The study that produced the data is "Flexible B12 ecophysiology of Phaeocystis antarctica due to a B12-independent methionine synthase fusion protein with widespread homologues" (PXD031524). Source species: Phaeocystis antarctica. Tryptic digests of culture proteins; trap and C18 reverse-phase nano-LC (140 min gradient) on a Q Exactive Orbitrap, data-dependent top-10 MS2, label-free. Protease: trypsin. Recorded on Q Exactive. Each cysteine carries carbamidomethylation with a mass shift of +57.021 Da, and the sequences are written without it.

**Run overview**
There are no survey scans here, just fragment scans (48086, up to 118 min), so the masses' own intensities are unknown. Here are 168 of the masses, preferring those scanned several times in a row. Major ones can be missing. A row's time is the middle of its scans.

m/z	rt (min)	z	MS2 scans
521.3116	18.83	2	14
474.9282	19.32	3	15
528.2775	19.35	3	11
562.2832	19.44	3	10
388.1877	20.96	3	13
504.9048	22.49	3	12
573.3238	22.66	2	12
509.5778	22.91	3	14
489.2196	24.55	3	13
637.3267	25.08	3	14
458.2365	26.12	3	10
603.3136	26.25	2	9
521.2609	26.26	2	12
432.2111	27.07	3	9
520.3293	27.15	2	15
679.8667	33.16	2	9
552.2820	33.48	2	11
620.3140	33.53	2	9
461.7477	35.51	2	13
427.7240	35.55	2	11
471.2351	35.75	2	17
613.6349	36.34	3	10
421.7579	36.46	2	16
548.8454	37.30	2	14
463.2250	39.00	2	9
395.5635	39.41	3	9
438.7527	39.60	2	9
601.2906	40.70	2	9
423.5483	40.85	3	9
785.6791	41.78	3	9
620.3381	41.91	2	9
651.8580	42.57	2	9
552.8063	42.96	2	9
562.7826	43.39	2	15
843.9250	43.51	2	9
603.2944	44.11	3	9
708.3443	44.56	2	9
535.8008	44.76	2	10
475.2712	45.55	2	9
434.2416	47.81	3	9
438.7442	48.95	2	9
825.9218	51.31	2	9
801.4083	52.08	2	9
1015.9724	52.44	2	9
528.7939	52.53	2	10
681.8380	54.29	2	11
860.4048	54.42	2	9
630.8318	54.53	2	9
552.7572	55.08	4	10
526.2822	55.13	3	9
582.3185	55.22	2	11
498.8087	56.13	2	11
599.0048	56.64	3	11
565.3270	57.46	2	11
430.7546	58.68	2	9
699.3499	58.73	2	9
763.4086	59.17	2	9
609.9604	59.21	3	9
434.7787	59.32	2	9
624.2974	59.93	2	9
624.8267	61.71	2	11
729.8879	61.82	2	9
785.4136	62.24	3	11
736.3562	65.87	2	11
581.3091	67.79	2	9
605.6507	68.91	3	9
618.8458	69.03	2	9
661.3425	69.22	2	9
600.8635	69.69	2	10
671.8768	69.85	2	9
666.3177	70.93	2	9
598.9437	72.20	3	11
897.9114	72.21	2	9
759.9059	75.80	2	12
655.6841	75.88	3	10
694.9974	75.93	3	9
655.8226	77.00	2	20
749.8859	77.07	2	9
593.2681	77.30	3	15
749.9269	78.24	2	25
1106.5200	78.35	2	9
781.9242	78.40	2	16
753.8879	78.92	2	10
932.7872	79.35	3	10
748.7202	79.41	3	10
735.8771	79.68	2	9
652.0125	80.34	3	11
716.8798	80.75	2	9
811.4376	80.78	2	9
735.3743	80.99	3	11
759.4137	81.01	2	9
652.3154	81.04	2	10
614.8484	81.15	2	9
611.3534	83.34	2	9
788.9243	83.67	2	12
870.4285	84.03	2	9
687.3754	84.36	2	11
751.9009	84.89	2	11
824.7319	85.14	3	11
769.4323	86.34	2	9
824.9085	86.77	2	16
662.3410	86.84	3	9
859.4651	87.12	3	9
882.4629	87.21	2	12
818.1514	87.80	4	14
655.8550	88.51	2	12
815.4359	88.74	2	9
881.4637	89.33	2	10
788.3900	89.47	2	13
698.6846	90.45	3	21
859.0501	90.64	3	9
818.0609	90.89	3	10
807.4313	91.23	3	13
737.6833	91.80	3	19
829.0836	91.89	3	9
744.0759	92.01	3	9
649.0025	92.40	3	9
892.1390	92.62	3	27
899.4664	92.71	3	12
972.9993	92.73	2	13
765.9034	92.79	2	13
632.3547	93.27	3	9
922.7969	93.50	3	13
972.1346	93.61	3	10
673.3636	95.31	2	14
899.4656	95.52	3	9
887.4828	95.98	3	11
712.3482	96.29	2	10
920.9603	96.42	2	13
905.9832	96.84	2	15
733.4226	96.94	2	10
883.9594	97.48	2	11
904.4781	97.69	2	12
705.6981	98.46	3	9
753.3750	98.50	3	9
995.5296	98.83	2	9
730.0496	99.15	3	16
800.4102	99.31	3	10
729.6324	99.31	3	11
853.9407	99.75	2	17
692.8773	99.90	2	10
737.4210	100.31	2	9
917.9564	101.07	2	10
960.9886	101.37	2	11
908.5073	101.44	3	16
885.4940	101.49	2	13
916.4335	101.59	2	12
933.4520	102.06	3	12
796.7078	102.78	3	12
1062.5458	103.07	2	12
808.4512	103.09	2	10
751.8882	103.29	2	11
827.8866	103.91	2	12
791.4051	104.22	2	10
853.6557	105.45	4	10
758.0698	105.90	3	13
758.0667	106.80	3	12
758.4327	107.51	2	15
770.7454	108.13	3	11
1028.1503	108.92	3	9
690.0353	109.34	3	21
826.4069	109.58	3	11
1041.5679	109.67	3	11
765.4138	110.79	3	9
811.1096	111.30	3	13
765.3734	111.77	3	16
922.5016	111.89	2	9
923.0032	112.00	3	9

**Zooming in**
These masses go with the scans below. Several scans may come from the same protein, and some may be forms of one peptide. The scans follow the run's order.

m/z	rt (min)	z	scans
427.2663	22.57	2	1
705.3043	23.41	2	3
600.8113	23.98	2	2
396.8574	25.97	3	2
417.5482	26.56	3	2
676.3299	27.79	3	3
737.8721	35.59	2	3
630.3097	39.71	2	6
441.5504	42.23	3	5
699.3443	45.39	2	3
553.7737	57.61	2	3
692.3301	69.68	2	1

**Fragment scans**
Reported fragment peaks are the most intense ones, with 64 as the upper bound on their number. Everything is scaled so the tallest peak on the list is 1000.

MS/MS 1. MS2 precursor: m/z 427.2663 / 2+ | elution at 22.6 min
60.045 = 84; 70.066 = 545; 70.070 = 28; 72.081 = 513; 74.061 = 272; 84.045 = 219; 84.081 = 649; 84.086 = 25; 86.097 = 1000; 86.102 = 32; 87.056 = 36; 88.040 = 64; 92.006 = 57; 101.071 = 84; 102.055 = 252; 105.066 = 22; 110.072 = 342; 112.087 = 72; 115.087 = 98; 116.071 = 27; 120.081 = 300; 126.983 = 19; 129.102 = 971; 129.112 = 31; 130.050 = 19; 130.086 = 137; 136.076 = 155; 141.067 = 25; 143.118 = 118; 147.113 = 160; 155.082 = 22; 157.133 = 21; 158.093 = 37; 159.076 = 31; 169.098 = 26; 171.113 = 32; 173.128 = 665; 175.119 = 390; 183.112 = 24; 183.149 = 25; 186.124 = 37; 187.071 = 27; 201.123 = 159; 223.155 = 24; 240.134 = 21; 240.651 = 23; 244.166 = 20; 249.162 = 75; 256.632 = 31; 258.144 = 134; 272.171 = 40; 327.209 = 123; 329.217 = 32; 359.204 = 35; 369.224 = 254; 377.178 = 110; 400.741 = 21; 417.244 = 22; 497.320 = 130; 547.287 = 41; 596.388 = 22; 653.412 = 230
Possible peptides:
  SIGVKPPR (almost certain)
Peak identities:
60.045 = 84 [a1]; 70.066 = 545 [Imm-P]; 70.070 = 28 [?]; 72.081 = 513 [Imm-V]; 74.061 = 272 [?]; 84.045 = 219 [?]; 84.081 = 649 [Imm-K-NH3]; 84.086 = 25 [?]; 86.097 = 1000 [Imm-L/I]; 86.102 = 32 [?]; 87.056 = 36 [?]; 88.040 = 64 [?]; 92.006 = 57 [?]; 101.071 = 84 [?]; 102.055 = 252 [?]; 105.066 = 22 [?]; 110.072 = 342 [?]; 112.087 = 72 [Imm-R-NH3]; 115.087 = 98 [?]; 116.071 = 27 [?]; 120.081 = 300 [?]; 126.983 = 19 [?]; 129.102 = 971 [?]; 129.112 = 31 [Imm-R]; 130.050 = 19 [?]; 130.086 = 137 [?]; 136.076 = 155 [?]; 141.067 = 25 [?]; 143.118 = 118 [internal-IG-CO]; 147.113 = 160 [?]; 155.082 = 22 [?]; 157.133 = 21 [?]; 158.093 = 37 [y1-NH3]; 159.076 = 31 [?]; 169.098 = 26 [?]; 171.113 = 32 [internal-IG]; 173.128 = 665 [a2]; 175.119 = 390 [y1]; 183.112 = 24 [b2-H2O]; 183.149 = 25 [?]; 186.124 = 37 [?]; 187.071 = 27 [?]; 201.123 = 159 [b2]; 223.155 = 24 [?]; 240.134 = 21 [b3-H2O]; 240.651 = 23 [y4-NH3^2]; 244.166 = 20 [?]; 249.162 = 75 [y4^2]; 256.632 = 31 [?]; 258.144 = 134 [b3]; 272.171 = 40 [y2]; 327.209 = 123 [y6^2]; 329.217 = 32 [?]; 359.204 = 35 [?]; 369.224 = 254 [y3]; 377.178 = 110 [?]; 400.741 = 21 [?]; 417.244 = 22 [?]; 497.320 = 130 [y4]; 547.287 = 41 [?]; 596.388 = 22 [y5]; 653.412 = 230 [y6]

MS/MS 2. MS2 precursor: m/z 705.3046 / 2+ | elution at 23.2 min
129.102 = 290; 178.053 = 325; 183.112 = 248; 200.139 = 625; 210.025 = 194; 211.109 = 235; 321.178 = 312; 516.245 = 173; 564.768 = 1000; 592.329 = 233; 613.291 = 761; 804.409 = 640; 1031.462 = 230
Possible peptides:
  KCMEMLEDPEK (about even)
Peak identities:
129.102 = 290 [y1-H2O]; 178.053 = 325 [?]; 183.112 = 248 [?]; 200.139 = 625 [?]; 210.025 = 194 [?]; 211.109 = 235 [?]; 321.178 = 312 [?]; 516.245 = 173 [?]; 564.768 = 1000 [?]; 592.329 = 233 [?]; 613.291 = 761 [?]; 804.409 = 640 [?]; 1031.462 = 230 [?]

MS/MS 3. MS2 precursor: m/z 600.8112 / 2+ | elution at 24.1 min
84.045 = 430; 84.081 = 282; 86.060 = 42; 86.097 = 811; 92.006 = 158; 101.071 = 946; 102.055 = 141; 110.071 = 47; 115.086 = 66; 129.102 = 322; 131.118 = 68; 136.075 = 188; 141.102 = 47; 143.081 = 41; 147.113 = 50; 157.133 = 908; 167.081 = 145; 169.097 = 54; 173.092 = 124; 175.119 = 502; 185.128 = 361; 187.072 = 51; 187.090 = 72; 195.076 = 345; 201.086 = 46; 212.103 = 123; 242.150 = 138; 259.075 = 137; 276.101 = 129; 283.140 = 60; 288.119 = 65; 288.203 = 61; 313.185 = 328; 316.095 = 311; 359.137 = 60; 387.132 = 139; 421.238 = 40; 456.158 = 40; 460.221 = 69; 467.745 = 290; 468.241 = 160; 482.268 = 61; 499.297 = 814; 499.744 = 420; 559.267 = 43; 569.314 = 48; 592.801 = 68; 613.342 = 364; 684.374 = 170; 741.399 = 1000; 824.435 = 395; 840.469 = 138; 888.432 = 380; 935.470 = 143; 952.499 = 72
Possible peptides:
  ALQM[Oxidation]GANPNIR (almost certain)
Peak identities:
84.045 = 430 [Imm-Q-NH3]; 84.081 = 282 [?]; 86.060 = 42 [?]; 86.097 = 811 [Imm-L/I]; 92.006 = 158 [?]; 101.071 = 946 [Imm-Q]; 102.055 = 141 [?]; 110.071 = 47 [?]; 115.086 = 66 [?]; 129.102 = 322 [?]; 131.118 = 68 [?]; 136.075 = 188 [?]; 141.102 = 47 [?]; 143.081 = 41 [?]; 147.113 = 50 [?]; 157.133 = 908 [a2]; 167.081 = 145 [?]; 169.097 = 54 [?]; 173.092 = 124 [?]; 175.119 = 502 [y1]; 185.128 = 361 [b2]; 187.072 = 51 [?]; 187.090 = 72 [?]; 195.076 = 345 [?]; 201.086 = 46 [?]; 212.103 = 123 [internal-NP]; 242.150 = 138 [internal-LQ]; 259.075 = 137 [?]; 276.101 = 129 [internal-QM[Oxidation]]; 283.140 = 60 [internal-ANP]; 288.119 = 65 [?]; 288.203 = 61 [y2]; 313.185 = 328 [b3]; 316.095 = 311 [?]; 359.137 = 60 [?]; 387.132 = 139 [?]; 421.238 = 40 [?]; 456.158 = 40 [?]; 460.221 = 69 [b4]; 467.745 = 290 [?]; 468.241 = 160 [?]; 482.268 = 61 [y4-NH3]; 499.297 = 814 [y4]; 499.744 = 420 [?]; 559.267 = 43 [?]; 569.314 = 48 [?]; 592.801 = 68 [?]; 613.342 = 364 [y5]; 684.374 = 170 [y6]; 741.399 = 1000 [y7]; 824.435 = 395 [y8-CH4SO]; 840.469 = 138 [?]; 888.432 = 380 [y8]; 935.470 = 143 [?]; 952.499 = 72 [y9-CH4SO]

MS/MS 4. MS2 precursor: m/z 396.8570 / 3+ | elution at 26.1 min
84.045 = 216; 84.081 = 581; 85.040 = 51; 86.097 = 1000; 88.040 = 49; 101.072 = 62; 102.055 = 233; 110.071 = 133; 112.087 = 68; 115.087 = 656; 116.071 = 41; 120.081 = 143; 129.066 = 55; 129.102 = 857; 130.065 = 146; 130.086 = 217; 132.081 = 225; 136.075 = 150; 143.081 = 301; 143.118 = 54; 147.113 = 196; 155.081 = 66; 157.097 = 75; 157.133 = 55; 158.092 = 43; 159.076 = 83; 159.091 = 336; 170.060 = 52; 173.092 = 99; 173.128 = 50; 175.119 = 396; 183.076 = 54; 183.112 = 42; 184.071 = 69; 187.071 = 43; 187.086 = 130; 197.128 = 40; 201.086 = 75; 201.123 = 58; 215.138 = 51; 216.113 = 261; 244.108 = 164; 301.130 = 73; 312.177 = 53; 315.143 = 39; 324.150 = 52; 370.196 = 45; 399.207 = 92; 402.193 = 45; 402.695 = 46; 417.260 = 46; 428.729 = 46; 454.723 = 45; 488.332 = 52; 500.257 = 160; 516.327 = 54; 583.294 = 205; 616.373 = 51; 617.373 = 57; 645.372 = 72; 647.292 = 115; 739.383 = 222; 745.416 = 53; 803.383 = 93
Possible peptides:
  AAGWGVM[Oxidation]TSHR (almost certain)
Peak identities:
84.045 = 216 [?]; 84.081 = 581 [?]; 85.040 = 51 [?]; 86.097 = 1000 [?]; 88.040 = 49 [?]; 101.072 = 62 [?]; 102.055 = 233 [?]; 110.071 = 133 [Imm-H]; 112.087 = 68 [Imm-R-NH3]; 115.087 = 656 [a2]; 116.071 = 41 [?]; 120.081 = 143 [?]; 129.066 = 55 [?]; 129.102 = 857 [?]; 130.065 = 146 [?]; 130.086 = 217 [?]; 132.081 = 225 [?]; 136.075 = 150 [?]; 143.081 = 301 [b2]; 143.118 = 54 [?]; 147.113 = 196 [?]; 155.081 = 66 [?]; 157.097 = 75 [?]; 157.133 = 55 [?]; 158.092 = 43 [y1-NH3]; 159.076 = 83 [?]; 159.091 = 336 [Imm-W]; 170.060 = 52 [?]; 173.092 = 99 [?]; 173.128 = 50 [?]; 175.119 = 396 [y1]; 183.076 = 54 [?]; 183.112 = 42 [?]; 184.071 = 69 [?]; 187.071 = 43 [?]; 187.086 = 130 [?]; 197.128 = 40 [?]; 201.086 = 75 [?]; 201.123 = 58 [?]; 215.138 = 51 [?]; 216.113 = 261 [?]; 244.108 = 164 [?]; 301.130 = 73 [internal-GWG]; 312.177 = 53 [y2]; 315.143 = 39 [y5-H2O^2]; 324.150 = 52 [y5^2]; 370.196 = 45 [y7-CH4SO^2]; 399.207 = 92 [y3]; 402.193 = 45 [y7^2]; 402.695 = 46 [y7^2 isotope]; 417.260 = 46 [?]; 428.729 = 46 [?]; 454.723 = 45 [?]; 488.332 = 52 [?]; 500.257 = 160 [y4]; 516.327 = 54 [?]; 583.294 = 205 [y5-CH4SO]; 616.373 = 51 [?]; 617.373 = 57 [?]; 645.372 = 72 [?]; 647.292 = 115 [y5]; 739.383 = 222 [y7-CH4SO]; 745.416 = 53 [?]; 803.383 = 93 [y7]

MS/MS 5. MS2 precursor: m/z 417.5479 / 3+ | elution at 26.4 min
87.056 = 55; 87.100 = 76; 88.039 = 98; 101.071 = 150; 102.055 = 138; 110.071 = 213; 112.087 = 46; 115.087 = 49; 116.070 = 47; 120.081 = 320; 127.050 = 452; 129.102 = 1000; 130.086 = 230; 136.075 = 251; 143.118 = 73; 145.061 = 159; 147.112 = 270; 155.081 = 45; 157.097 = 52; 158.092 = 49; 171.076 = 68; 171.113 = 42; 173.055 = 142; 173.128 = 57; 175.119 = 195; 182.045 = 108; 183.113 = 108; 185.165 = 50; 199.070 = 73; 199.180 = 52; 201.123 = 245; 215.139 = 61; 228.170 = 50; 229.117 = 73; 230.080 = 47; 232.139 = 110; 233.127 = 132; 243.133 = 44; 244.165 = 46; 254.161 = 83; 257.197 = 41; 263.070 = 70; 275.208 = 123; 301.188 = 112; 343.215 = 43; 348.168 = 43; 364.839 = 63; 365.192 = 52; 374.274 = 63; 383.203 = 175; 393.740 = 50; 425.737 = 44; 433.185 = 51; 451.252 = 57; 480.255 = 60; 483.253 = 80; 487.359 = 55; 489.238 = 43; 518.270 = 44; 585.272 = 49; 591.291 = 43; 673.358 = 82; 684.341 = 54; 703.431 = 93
Possible peptides:
  GDLDM[Oxidation]SEIVKK (almost certain)
Peak identities:
87.056 = 55 [?]; 87.100 = 76 [?]; 88.039 = 98 [Imm-D]; 101.071 = 150 [?]; 102.055 = 138 [Imm-E]; 110.071 = 213 [?]; 112.087 = 46 [?]; 115.087 = 49 [?]; 116.070 = 47 [?]; 120.081 = 320 [?]; 127.050 = 452 [?]; 129.102 = 1000 [y1-H2O]; 130.086 = 230 [y1-NH3]; 136.075 = 251 [?]; 143.118 = 73 [?]; 145.061 = 159 [a2]; 147.112 = 270 [y1]; 155.081 = 45 [?]; 157.097 = 52 [?]; 158.092 = 49 [?]; 171.076 = 68 [?]; 171.113 = 42 [?]; 173.055 = 142 [b2]; 173.128 = 57 [?]; 175.119 = 195 [?]; 182.045 = 108 [?]; 183.113 = 108 [?]; 185.165 = 50 [?]; 199.070 = 73 [?]; 199.180 = 52 [?]; 201.123 = 245 [?]; 215.139 = 61 [?]; 228.170 = 50 [?]; 229.117 = 73 [?]; 230.080 = 47 [?]; 232.139 = 110 [?]; 233.127 = 132 [?]; 243.133 = 44 [?]; 244.165 = 46 [?]; 254.161 = 83 [?]; 257.197 = 41 [y2-H2O]; 263.070 = 70 [?]; 275.208 = 123 [y2]; 301.188 = 112 [?]; 343.215 = 43 [y6-H2O^2]; 348.168 = 43 [?]; 364.839 = 63 [?]; 365.192 = 52 [?]; 374.274 = 63 [y3]; 383.203 = 175 [?]; 393.740 = 50 [y7-CH4SO^2]; 425.737 = 44 [y7^2]; 433.185 = 51 [?]; 451.252 = 57 [y8-CH4SO^2]; 480.255 = 60 [?]; 483.253 = 80 [y8^2]; 487.359 = 55 [y4]; 489.238 = 43 [?]; 518.270 = 44 [?]; 585.272 = 49 [?]; 591.291 = 43 [?]; 673.358 = 82 [?]; 684.341 = 54 [?]; 703.431 = 93 [y6]

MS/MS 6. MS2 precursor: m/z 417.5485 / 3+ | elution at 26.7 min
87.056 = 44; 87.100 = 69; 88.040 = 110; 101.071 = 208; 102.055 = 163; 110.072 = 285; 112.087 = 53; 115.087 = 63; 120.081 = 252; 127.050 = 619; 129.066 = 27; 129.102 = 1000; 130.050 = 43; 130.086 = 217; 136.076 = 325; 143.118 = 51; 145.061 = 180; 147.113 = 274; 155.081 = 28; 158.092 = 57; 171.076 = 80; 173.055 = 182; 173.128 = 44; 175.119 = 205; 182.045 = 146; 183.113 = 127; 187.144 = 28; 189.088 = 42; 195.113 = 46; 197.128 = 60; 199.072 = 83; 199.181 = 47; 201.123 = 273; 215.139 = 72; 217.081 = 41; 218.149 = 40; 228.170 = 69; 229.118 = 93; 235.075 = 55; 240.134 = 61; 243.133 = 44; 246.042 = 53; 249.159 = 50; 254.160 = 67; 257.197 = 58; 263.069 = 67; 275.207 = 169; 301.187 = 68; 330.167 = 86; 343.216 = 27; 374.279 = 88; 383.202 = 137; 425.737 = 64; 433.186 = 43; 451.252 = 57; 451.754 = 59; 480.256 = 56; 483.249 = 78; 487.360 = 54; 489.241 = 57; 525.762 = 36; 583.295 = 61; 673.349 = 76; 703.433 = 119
Same precursor as scan 5 and at about the same time. The peaks in common include scan 5's b2, y1, y2, y3, y4, y6, y7^2 and y8^2.
Possible peptides:
  GDLDM[Oxidation]SEIVKK (almost certain)
Peak identities:
87.056 = 44 [?]; 87.100 = 69 [?]; 88.040 = 110 [Imm-D]; 101.071 = 208 [?]; 102.055 = 163 [Imm-E]; 110.072 = 285 [?]; 112.087 = 53 [?]; 115.087 = 63 [?]; 120.081 = 252 [?]; 127.050 = 619 [?]; 129.066 = 27 [?]; 129.102 = 1000 [y1-H2O]; 130.050 = 43 [?]; 130.086 = 217 [y1-NH3]; 136.076 = 325 [?]; 143.118 = 51 [?]; 145.061 = 180 [a2]; 147.113 = 274 [y1]; 155.081 = 28 [?]; 158.092 = 57 [?]; 171.076 = 80 [?]; 173.055 = 182 [b2]; 173.128 = 44 [?]; 175.119 = 205 [?]; 182.045 = 146 [?]; 183.113 = 127 [?]; 187.144 = 28 [?]; 189.088 = 42 [?]; 195.113 = 46 [?]; 197.128 = 60 [?]; 199.072 = 83 [?]; 199.181 = 47 [?]; 201.123 = 273 [?]; 215.139 = 72 [?]; 217.081 = 41 [?]; 218.149 = 40 [?]; 228.170 = 69 [?]; 229.118 = 93 [?]; 235.075 = 55 [?]; 240.134 = 61 [?]; 243.133 = 44 [?]; 246.042 = 53 [?]; 249.159 = 50 [?]; 254.160 = 67 [?]; 257.197 = 58 [y2-H2O]; 263.069 = 67 [?]; 275.207 = 169 [y2]; 301.187 = 68 [?]; 330.167 = 86 [?]; 343.216 = 27 [y6-H2O^2]; 374.279 = 88 [y3]; 383.202 = 137 [?]; 425.737 = 64 [y7^2]; 433.186 = 43 [?]; 451.252 = 57 [y8-CH4SO^2]; 451.754 = 59 [y8-CH4SO^2 isotope]; 480.256 = 56 [?]; 483.249 = 78 [y8^2]; 487.360 = 54 [y4]; 489.241 = 57 [?]; 525.762 = 36 [?]; 583.295 = 61 [?]; 673.349 = 76 [?]; 703.433 = 119 [y6]

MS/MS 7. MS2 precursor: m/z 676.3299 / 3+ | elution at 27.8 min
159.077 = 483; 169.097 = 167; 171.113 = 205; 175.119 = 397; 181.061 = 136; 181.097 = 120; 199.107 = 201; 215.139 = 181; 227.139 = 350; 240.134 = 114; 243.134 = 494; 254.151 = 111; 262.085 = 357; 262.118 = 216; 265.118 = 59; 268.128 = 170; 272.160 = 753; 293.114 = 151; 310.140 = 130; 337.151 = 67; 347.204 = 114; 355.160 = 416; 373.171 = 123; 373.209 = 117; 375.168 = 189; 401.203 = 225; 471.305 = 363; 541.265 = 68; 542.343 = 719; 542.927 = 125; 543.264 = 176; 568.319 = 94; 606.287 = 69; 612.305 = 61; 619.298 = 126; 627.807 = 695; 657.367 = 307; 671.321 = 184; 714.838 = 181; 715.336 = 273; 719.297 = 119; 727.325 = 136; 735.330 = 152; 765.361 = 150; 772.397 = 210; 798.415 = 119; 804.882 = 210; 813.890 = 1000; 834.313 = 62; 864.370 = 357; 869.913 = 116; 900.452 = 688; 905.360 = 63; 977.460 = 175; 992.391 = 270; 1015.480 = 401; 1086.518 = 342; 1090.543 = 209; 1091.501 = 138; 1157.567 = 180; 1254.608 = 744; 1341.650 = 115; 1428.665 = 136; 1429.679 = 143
Possible peptides:
  SALEPTSSPAADGADDAPAKR (almost certain)
Peak identities:
159.077 = 483 [b2]; 169.097 = 167 [internal-PA]; 171.113 = 205 [internal-PT-CO]; 175.119 = 397 [y1]; 181.061 = 136 [?]; 181.097 = 120 [internal-PT-H2O]; 199.107 = 201 [internal-PT]; 215.139 = 181 [internal-LE-CO]; 227.139 = 350 [?]; 240.134 = 114 [internal-PAA]; 243.134 = 494 [internal-LE]; 254.151 = 111 [b3-H2O]; 262.085 = 357 [?]; 262.118 = 216 [?]; 265.118 = 59 [?]; 268.128 = 170 [?]; 272.160 = 753 [b3]; 293.114 = 151 [?]; 310.140 = 130 [?]; 337.151 = 67 [?]; 347.204 = 114 [?]; 355.160 = 416 [internal-PAAD]; 373.171 = 123 [internal-PTSS]; 373.209 = 117 [a4]; 375.168 = 189 [?]; 401.203 = 225 [b4]; 471.305 = 363 [y4]; 541.265 = 68 [internal-PTSSPA]; 542.343 = 719 [y5]; 542.927 = 125 [?]; 543.264 = 176 [?]; 568.319 = 94 [?]; 606.287 = 69 [?]; 612.305 = 61 [?]; 619.298 = 126 [y13-NH3^2]; 627.807 = 695 [y13^2]; 657.367 = 307 [y6]; 671.321 = 184 [y14^2]; 714.838 = 181 [y15^2]; 715.336 = 273 [y15^2 isotope]; 719.297 = 119 [?]; 727.325 = 136 [?]; 735.330 = 152 [?]; 765.361 = 150 [y16^2]; 772.397 = 210 [y7]; 798.415 = 119 [?]; 804.882 = 210 [y17-H2O^2]; 813.890 = 1000 [y17^2]; 834.313 = 62 [?]; 864.370 = 357 [?]; 869.913 = 116 [?]; 900.452 = 688 [y9]; 905.360 = 63 [?]; 977.460 = 175 [?]; 992.391 = 270 [?]; 1015.480 = 401 [y10]; 1086.518 = 342 [y11]; 1090.543 = 209 [?]; 1091.501 = 138 [?]; 1157.567 = 180 [y12]; 1254.608 = 744 [y13]; 1341.650 = 115 [y14]; 1428.665 = 136 [y15]; 1429.679 = 143 [y15 isotope]

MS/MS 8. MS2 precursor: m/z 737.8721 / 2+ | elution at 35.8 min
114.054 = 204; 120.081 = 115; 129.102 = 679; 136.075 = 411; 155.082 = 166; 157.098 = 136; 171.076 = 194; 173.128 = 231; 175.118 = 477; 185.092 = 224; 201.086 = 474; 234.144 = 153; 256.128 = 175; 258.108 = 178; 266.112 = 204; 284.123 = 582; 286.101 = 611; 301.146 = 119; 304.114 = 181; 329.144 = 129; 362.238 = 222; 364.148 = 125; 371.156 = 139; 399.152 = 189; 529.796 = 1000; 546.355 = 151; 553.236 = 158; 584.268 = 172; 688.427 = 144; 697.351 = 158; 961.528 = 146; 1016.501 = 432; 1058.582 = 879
Possible peptides:
  [Acetyl]-ASTDPSADAAALKSK (almost certain)
Peak identities:
114.054 = 204 [b1]; 120.081 = 115 [?]; 129.102 = 679 [y1-H2O]; 136.075 = 411 [?]; 155.082 = 166 [?]; 157.098 = 136 [internal-PS-CO]; 171.076 = 194 [?]; 173.128 = 231 [?]; 175.118 = 477 [?]; 185.092 = 224 [internal-PS]; 201.086 = 474 [b2]; 234.144 = 153 [y2]; 256.128 = 175 [internal-PSA]; 258.108 = 178 [internal-ADA]; 266.112 = 204 [?]; 284.123 = 582 [b3-H2O]; 286.101 = 611 [internal-STD-H2O]; 301.146 = 119 [?]; 304.114 = 181 [internal-STD]; 329.144 = 129 [internal-ADAA]; 362.238 = 222 [y3]; 364.148 = 125 [?]; 371.156 = 139 [internal-DPSA]; 399.152 = 189 [b4-H2O]; 529.796 = 1000 [y11^2]; 546.355 = 151 [y5]; 553.236 = 158 [?]; 584.268 = 172 [?]; 688.427 = 144 [y7]; 697.351 = 158 [?]; 961.528 = 146 [y10]; 1016.501 = 432 [?]; 1058.582 = 879 [y11]

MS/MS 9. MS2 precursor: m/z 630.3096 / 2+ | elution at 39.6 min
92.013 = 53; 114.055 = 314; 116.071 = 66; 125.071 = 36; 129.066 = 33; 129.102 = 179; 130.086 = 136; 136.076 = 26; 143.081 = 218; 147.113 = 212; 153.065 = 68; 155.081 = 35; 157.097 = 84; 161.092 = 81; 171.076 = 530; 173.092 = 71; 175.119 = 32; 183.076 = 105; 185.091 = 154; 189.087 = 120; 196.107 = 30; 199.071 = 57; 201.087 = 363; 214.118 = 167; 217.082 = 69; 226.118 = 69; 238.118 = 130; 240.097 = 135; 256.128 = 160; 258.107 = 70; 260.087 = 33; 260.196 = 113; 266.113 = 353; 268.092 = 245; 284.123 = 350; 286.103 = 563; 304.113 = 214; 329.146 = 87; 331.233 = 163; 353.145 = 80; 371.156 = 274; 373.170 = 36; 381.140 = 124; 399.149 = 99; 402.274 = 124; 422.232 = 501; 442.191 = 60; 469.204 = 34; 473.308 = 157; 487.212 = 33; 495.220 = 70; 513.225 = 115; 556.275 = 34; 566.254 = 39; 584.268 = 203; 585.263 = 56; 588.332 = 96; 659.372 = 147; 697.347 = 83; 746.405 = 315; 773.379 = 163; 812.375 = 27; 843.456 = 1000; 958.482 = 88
Compared with scan 8, this peptide measures about 215.12 Da lighter. The peaks in common include that scan's b1 and b2. Moved by the same mass: scan 8's y3 to 147.113 (y1 here), y5 to 331.233 (y3 here), y7 to 473.308 (y5 here), y10 to 746.405 (y8 here), y11 to 843.456 (y9 here).
Possible peptides:
  [Acetyl]-ASTDPSADAAALK (almost certain)
Peak identities:
92.013 = 53 [?]; 114.055 = 314 [b1]; 116.071 = 66 [?]; 125.071 = 36 [?]; 129.066 = 33 [?]; 129.102 = 179 [y1-H2O]; 130.086 = 136 [y1-NH3]; 136.076 = 26 [?]; 143.081 = 218 [internal-AA]; 147.113 = 212 [y1]; 153.065 = 68 [?]; 155.081 = 35 [?]; 157.097 = 84 [internal-PS-CO]; 161.092 = 81 [internal-ST-CO]; 171.076 = 530 [internal-ST-H2O]; 173.092 = 71 [a2]; 175.119 = 32 [?]; 183.076 = 105 [b2-H2O]; 185.091 = 154 [internal-PS]; 189.087 = 120 [internal-ST]; 196.107 = 30 [?]; 199.071 = 57 [internal-TD-H2O]; 201.087 = 363 [b2]; 214.118 = 167 [internal-AAA]; 217.082 = 69 [internal-TD]; 226.118 = 69 [?]; 238.118 = 130 [internal-PSA-H2O]; 240.097 = 135 [?]; 256.128 = 160 [internal-PSA]; 258.107 = 70 [internal-ADA]; 260.087 = 33 [?]; 260.196 = 113 [y2]; 266.113 = 353 [?]; 268.092 = 245 [?]; 284.123 = 350 [b3-H2O]; 286.103 = 563 [internal-STD-H2O]; 304.113 = 214 [internal-STD]; 329.146 = 87 [internal-ADAA]; 331.233 = 163 [y3]; 353.145 = 80 [?]; 371.156 = 274 [internal-DPSA]; 373.170 = 36 [?]; 381.140 = 124 [?]; 399.149 = 99 [b4-H2O]; 402.274 = 124 [y4]; 422.232 = 501 [y9^2]; 442.191 = 60 [internal-PSADA]; 469.204 = 34 [?]; 473.308 = 157 [y5]; 487.212 = 33 [?]; 495.220 = 70 [?]; 513.225 = 115 [?]; 556.275 = 34 [?]; 566.254 = 39 [?]; 584.268 = 203 [?]; 585.263 = 56 [?]; 588.332 = 96 [y6]; 659.372 = 147 [y7]; 697.347 = 83 [?]; 746.405 = 315 [y8]; 773.379 = 163 [?]; 812.375 = 27 [?]; 843.456 = 1000 [y9]; 958.482 = 88 [y10]

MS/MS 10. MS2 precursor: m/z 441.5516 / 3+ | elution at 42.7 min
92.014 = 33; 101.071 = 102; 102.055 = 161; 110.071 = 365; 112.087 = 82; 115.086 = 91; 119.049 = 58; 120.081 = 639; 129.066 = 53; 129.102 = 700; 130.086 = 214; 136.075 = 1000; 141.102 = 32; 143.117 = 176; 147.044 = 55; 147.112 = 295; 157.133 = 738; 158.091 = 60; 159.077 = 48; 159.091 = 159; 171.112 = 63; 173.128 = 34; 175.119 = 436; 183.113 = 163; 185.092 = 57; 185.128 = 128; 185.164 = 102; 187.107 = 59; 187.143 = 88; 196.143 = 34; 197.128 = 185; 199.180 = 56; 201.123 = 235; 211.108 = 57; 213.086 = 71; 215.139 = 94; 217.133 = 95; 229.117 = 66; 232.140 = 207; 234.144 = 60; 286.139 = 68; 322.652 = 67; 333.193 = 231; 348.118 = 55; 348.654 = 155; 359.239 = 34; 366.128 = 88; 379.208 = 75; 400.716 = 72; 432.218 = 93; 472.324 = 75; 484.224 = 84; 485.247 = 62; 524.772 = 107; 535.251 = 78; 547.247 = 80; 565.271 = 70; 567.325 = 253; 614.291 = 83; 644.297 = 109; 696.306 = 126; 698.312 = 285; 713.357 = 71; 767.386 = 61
Possible peptides:
  EVDLGIPDHDGR (highly likely)
Peak identities:
92.014 = 33 [?]; 101.071 = 102 [?]; 102.055 = 161 [a1]; 110.071 = 365 [Imm-H]; 112.087 = 82 [Imm-R-NH3]; 115.086 = 91 [?]; 119.049 = 58 [?]; 120.081 = 639 [?]; 129.066 = 53 [?]; 129.102 = 700 [?]; 130.086 = 214 [?]; 136.075 = 1000 [?]; 141.102 = 32 [?]; 143.117 = 176 [?]; 147.044 = 55 [?]; 147.112 = 295 [?]; 157.133 = 738 [?]; 158.091 = 60 [y1-NH3]; 159.077 = 48 [?]; 159.091 = 159 [?]; 171.112 = 63 [?]; 173.128 = 34 [?]; 175.119 = 436 [y1]; 183.113 = 163 [?]; 185.092 = 57 [?]; 185.128 = 128 [?]; 185.164 = 102 [?]; 187.107 = 59 [?]; 187.143 = 88 [?]; 196.143 = 34 [?]; 197.128 = 185 [?]; 199.180 = 56 [?]; 201.123 = 235 [a2]; 211.108 = 57 [b2-H2O]; 213.086 = 71 [?]; 215.139 = 94 [?]; 217.133 = 95 [?]; 229.117 = 66 [b2]; 232.140 = 207 [y2]; 234.144 = 60 [?]; 286.139 = 68 [?]; 322.652 = 67 [?]; 333.193 = 231 [?]; 348.118 = 55 [?]; 348.654 = 155 [y6^2]; 359.239 = 34 [?]; 366.128 = 88 [?]; 379.208 = 75 [?]; 400.716 = 72 [?]; 432.218 = 93 [?]; 472.324 = 75 [?]; 484.224 = 84 [y4]; 485.247 = 62 [?]; 524.772 = 107 [?]; 535.251 = 78 [?]; 547.247 = 80 [?]; 565.271 = 70 [?]; 567.325 = 253 [?]; 614.291 = 83 [?]; 644.297 = 109 [?]; 696.306 = 126 [y6]; 698.312 = 285 [?]; 713.357 = 71 [?]; 767.386 = 61 [?]

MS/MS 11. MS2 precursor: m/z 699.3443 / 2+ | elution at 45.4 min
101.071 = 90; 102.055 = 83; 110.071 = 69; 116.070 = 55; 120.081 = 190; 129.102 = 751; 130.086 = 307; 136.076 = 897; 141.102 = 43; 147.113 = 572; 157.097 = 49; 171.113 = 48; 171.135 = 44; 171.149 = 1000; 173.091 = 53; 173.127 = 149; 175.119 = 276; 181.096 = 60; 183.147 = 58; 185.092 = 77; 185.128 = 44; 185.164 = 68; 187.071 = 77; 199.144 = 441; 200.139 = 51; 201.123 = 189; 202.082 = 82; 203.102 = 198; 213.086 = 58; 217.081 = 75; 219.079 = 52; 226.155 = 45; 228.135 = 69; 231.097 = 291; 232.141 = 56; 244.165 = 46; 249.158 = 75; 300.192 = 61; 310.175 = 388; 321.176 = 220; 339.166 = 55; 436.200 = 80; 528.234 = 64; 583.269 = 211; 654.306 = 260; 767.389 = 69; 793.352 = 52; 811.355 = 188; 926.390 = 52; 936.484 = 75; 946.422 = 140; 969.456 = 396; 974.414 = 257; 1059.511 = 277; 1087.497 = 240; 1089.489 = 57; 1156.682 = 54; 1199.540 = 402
Possible peptides:
  VVTESDLAFDSSK (almost certain)
Peak identities:
101.071 = 90 [?]; 102.055 = 83 [Imm-E]; 110.071 = 69 [?]; 116.070 = 55 [?]; 120.081 = 190 [Imm-F]; 129.102 = 751 [y1-H2O]; 130.086 = 307 [y1-NH3]; 136.076 = 897 [?]; 141.102 = 43 [?]; 147.113 = 572 [y1]; 157.097 = 49 [?]; 171.113 = 48 [?]; 171.135 = 44 [?]; 171.149 = 1000 [a2]; 173.091 = 53 [?]; 173.127 = 149 [internal-VT-CO]; 175.119 = 276 [?]; 181.096 = 60 [?]; 183.147 = 58 [?]; 185.092 = 77 [?]; 185.128 = 44 [internal-LA]; 185.164 = 68 [?]; 187.071 = 77 [?]; 199.144 = 441 [b2]; 200.139 = 51 [?]; 201.123 = 189 [internal-VT]; 202.082 = 82 [?]; 203.102 = 198 [internal-TE-CO]; 213.086 = 58 [internal-TE-H2O]; 217.081 = 75 [internal-ES]; 219.079 = 52 [?]; 226.155 = 45 [?]; 228.135 = 69 [?]; 231.097 = 291 [internal-TE]; 232.141 = 56 [?]; 244.165 = 46 [?]; 249.158 = 75 [?]; 300.192 = 61 [b3]; 310.175 = 388 [?]; 321.176 = 220 [y3]; 339.166 = 55 [?]; 436.200 = 80 [y4]; 528.234 = 64 [?]; 583.269 = 211 [y5]; 654.306 = 260 [y6]; 767.389 = 69 [y7]; 793.352 = 52 [?]; 811.355 = 188 [?]; 926.390 = 52 [?]; 936.484 = 75 [?]; 946.422 = 140 [?]; 969.456 = 396 [y9]; 974.414 = 257 [?]; 1059.511 = 277 [b10-H2O]; 1087.497 = 240 [?]; 1089.489 = 57 [?]; 1156.682 = 54 [?]; 1199.540 = 402 [y11]

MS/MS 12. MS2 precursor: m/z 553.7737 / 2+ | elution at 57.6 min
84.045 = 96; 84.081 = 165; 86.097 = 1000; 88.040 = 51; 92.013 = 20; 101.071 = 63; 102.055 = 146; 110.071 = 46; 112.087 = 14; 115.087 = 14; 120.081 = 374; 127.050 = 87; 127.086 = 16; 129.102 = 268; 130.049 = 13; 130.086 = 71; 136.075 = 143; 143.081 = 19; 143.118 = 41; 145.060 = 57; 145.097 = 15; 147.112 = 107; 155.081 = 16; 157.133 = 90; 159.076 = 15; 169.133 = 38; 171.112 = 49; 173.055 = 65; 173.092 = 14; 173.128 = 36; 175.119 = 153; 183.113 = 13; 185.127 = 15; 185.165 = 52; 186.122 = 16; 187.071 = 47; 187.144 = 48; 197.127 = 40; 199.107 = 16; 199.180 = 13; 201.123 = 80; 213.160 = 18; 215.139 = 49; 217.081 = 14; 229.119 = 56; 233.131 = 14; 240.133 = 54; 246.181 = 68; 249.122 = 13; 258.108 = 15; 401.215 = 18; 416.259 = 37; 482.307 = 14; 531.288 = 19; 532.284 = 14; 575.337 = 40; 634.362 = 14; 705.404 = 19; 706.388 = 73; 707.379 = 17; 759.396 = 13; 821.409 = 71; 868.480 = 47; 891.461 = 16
Possible peptides:
  GDLDMSEIVK (almost certain)
Peak identities:
84.045 = 96 [Imm-E-H2O]; 84.081 = 165 [Imm-K-NH3]; 86.097 = 1000 [Imm-L/I]; 88.040 = 51 [Imm-D]; 92.013 = 20 [?]; 101.071 = 63 [?]; 102.055 = 146 [Imm-E]; 110.071 = 46 [?]; 112.087 = 14 [?]; 115.087 = 14 [?]; 120.081 = 374 [?]; 127.050 = 87 [?]; 127.086 = 16 [?]; 129.102 = 268 [y1-H2O]; 130.049 = 13 [?]; 130.086 = 71 [y1-NH3]; 136.075 = 143 [?]; 143.081 = 19 [?]; 143.118 = 41 [?]; 145.060 = 57 [a2]; 145.097 = 15 [?]; 147.112 = 107 [y1]; 155.081 = 16 [?]; 157.133 = 90 [?]; 159.076 = 15 [?]; 169.133 = 38 [?]; 171.112 = 49 [?]; 173.055 = 65 [b2]; 173.092 = 14 [?]; 173.128 = 36 [?]; 175.119 = 153 [?]; 183.113 = 13 [?]; 185.127 = 15 [?]; 185.165 = 52 [?]; 186.122 = 16 [?]; 187.071 = 47 [?]; 187.144 = 48 [?]; 197.127 = 40 [?]; 199.107 = 16 [?]; 199.180 = 13 [?]; 201.123 = 80 [?]; 213.160 = 18 [?]; 215.139 = 49 [?]; 217.081 = 14 [?]; 229.119 = 56 [?]; 233.131 = 14 [?]; 240.133 = 54 [?]; 246.181 = 68 [y2]; 249.122 = 13 [?]; 258.108 = 15 [?]; 401.215 = 18 [?]; 416.259 = 37 [?]; 482.307 = 14 [?]; 531.288 = 19 [?]; 532.284 = 14 [?]; 575.337 = 40 [y5]; 634.362 = 14 [?]; 705.404 = 19 [?]; 706.388 = 73 [y6]; 707.379 = 17 [?]; 759.396 = 13 [?]; 821.409 = 71 [y7]; 868.480 = 47 [?]; 891.461 = 16 [?]

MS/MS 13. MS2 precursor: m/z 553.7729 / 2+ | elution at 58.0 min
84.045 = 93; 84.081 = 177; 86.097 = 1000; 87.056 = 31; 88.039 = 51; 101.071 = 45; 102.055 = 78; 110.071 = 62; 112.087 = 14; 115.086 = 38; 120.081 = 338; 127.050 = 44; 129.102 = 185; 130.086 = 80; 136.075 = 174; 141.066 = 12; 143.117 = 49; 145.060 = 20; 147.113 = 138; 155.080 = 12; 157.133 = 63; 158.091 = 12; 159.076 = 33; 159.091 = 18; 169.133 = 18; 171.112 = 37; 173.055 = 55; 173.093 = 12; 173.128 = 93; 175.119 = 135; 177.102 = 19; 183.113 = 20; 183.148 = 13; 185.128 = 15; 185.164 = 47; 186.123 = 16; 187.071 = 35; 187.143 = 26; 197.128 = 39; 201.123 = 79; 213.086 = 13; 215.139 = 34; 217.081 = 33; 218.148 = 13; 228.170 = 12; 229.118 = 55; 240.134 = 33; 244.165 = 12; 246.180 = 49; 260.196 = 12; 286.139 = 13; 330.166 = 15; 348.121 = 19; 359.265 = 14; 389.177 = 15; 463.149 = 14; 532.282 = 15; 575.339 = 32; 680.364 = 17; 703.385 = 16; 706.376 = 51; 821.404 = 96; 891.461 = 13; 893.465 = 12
The same precursor as scan 12 and at about the same time. Shared peaks include that scan's b2, y1, y2, y5, y6 and y7.
Possible peptides:
  GDLDMSEIVK (almost certain)
Peak identities:
84.045 = 93 [Imm-E-H2O]; 84.081 = 177 [Imm-K-NH3]; 86.097 = 1000 [Imm-L/I]; 87.056 = 31 [?]; 88.039 = 51 [Imm-D]; 101.071 = 45 [?]; 102.055 = 78 [Imm-E]; 110.071 = 62 [?]; 112.087 = 14 [?]; 115.086 = 38 [?]; 120.081 = 338 [?]; 127.050 = 44 [?]; 129.102 = 185 [y1-H2O]; 130.086 = 80 [y1-NH3]; 136.075 = 174 [?]; 141.066 = 12 [?]; 143.117 = 49 [?]; 145.060 = 20 [a2]; 147.113 = 138 [y1]; 155.080 = 12 [?]; 157.133 = 63 [?]; 158.091 = 12 [?]; 159.076 = 33 [?]; 159.091 = 18 [?]; 169.133 = 18 [?]; 171.112 = 37 [?]; 173.055 = 55 [b2]; 173.093 = 12 [?]; 173.128 = 93 [?]; 175.119 = 135 [?]; 177.102 = 19 [?]; 183.113 = 20 [?]; 183.148 = 13 [?]; 185.128 = 15 [?]; 185.164 = 47 [?]; 186.123 = 16 [?]; 187.071 = 35 [?]; 187.143 = 26 [?]; 197.128 = 39 [?]; 201.123 = 79 [?]; 213.086 = 13 [?]; 215.139 = 34 [?]; 217.081 = 33 [?]; 218.148 = 13 [?]; 228.170 = 12 [y2-H2O]; 229.118 = 55 [?]; 240.134 = 33 [?]; 244.165 = 12 [?]; 246.180 = 49 [y2]; 260.196 = 12 [?]; 286.139 = 13 [b3]; 330.166 = 15 [internal-SEI]; 348.121 = 19 [internal-MSE]; 359.265 = 14 [y3]; 389.177 = 15 [?]; 463.149 = 14 [internal-DMSE]; 532.282 = 15 [?]; 575.339 = 32 [y5]; 680.364 = 17 [?]; 703.385 = 16 [?]; 706.376 = 51 [y6]; 821.404 = 96 [y7]; 891.461 = 13 [?]; 893.465 = 12 [?]

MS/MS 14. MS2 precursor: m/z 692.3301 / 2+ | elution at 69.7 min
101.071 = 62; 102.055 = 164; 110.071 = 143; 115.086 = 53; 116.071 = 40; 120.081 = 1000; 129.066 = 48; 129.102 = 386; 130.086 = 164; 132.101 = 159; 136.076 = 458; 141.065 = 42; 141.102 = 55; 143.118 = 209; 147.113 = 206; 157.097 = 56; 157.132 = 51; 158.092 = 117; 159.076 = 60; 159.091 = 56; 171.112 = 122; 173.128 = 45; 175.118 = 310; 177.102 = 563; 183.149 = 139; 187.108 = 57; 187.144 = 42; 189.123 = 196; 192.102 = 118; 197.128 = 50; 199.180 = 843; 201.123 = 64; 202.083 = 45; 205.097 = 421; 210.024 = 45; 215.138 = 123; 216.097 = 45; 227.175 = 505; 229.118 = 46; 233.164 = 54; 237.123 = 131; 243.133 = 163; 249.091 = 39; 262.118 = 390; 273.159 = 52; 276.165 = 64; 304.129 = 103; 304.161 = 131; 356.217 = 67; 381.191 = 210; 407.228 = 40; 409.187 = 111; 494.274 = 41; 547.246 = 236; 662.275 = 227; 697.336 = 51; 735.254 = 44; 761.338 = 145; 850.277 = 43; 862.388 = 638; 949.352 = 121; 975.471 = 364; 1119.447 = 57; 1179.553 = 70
Possible peptides:
  GFGFITVDNEER (almost certain)
Peak identities:
101.071 = 62 [?]; 102.055 = 164 [Imm-E]; 110.071 = 143 [?]; 115.086 = 53 [?]; 116.071 = 40 [?]; 120.081 = 1000 [Imm-F]; 129.066 = 48 [?]; 129.102 = 386 [?]; 130.086 = 164 [?]; 132.101 = 159 [?]; 136.076 = 458 [?]; 141.065 = 42 [?]; 141.102 = 55 [?]; 143.118 = 209 [?]; 147.113 = 206 [?]; 157.097 = 56 [?]; 157.132 = 51 [?]; 158.092 = 117 [y1-NH3]; 159.076 = 60 [?]; 159.091 = 56 [?]; 171.112 = 122 [?]; 173.128 = 45 [internal-TV-CO]; 175.118 = 310 [y1]; 177.102 = 563 [a2]; 183.149 = 139 [?]; 187.108 = 57 [?]; 187.144 = 42 [internal-IT-CO]; 189.123 = 196 [?]; 192.102 = 118 [?]; 197.128 = 50 [internal-IT-H2O]; 199.180 = 843 [?]; 201.123 = 64 [internal-TV]; 202.083 = 45 [?]; 205.097 = 421 [b2]; 210.024 = 45 [?]; 215.138 = 123 [internal-IT]; 216.097 = 45 [?]; 227.175 = 505 [?]; 229.118 = 46 [?]; 233.164 = 54 [?]; 237.123 = 131 [?]; 243.133 = 163 [?]; 249.091 = 39 [?]; 262.118 = 390 [b3]; 273.159 = 52 [?]; 276.165 = 64 [?]; 304.129 = 103 [?]; 304.161 = 131 [y2]; 356.217 = 67 [?]; 381.191 = 210 [a4]; 407.228 = 40 [?]; 409.187 = 111 [b4]; 494.274 = 41 [?]; 547.246 = 236 [y4]; 662.275 = 227 [y5]; 697.336 = 51 [?]; 735.254 = 44 [?]; 761.338 = 145 [y6]; 850.277 = 43 [?]; 862.388 = 638 [y7]; 949.352 = 121 [?]; 975.471 = 364 [y8]; 1119.447 = 57 [?]; 1179.553 = 70 [y10]

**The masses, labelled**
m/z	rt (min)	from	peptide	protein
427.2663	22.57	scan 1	SIGVKPPR	Vesicle-fusing ATPase (A0A7S0HIX5)
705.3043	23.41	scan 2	KCMEMLEDPEK (uncertain)	Uncharacterized protein (A0A7S0EGB2), if the peptide is right
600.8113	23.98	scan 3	ALQM[Oxidation]GANPNIR	Uncharacterized protein (A0A7S0EGB2)
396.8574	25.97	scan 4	AAGWGVM[Oxidation]TSHR	phosphopyruvate hydratase (A0A7S0F5S4)
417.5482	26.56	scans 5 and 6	GDLDM[Oxidation]SEIVKK	ADF-H domain-containing protein (A0A7S0HIW0)
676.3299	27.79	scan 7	SALEPTSSPAADGADDAPAKR	Uncharacterized protein (A0A7S0EGE4)
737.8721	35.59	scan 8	[Acetyl]-ASTDPSADAAALKSK	Small ribosomal subunit protein uS10 domain-containing protein (A0A7S0I5H7)
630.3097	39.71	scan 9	[Acetyl]-ASTDPSADAAALK	Small ribosomal subunit protein uS10 domain-containing protein (A0A7S0I5H7)
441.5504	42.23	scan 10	EVDLGIPDHDGR	Vesicle-fusing ATPase (A0A7S0HIX5)
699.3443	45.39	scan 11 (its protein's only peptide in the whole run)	VVTESDLAFDSSK	Uncharacterized protein (A0A7S0I6E4) (rests on one peptide)
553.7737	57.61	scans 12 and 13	GDLDMSEIVK	ADF-H domain-containing protein (A0A7S0HIW0)
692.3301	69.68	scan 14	GFGFITVDNEER	CSD domain-containing protein (A0A7S0HXI1)

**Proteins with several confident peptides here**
- Scans 1 and 10: 2 peptides of Vesicle-fusing ATPase (PANT1444_LOCUS8170, A0A7S0HIX5). These scans cover residues 225-232 and 359-370 of its 808 residues.
- Scans 5, 6, 12 and 13: 2 peptides of ADF-H domain-containing protein (PANT1444_LOCUS8594, A0A7S0HIW0). These scans cover residues 124-134 of its 137 residues.
- Scans 8 and 9: 2 peptides of Small ribosomal subunit protein uS10 domain-containing protein (PANT1444_LOCUS21160, A0A7S0I5H7). These scans cover residues 2-16 of its 130 residues.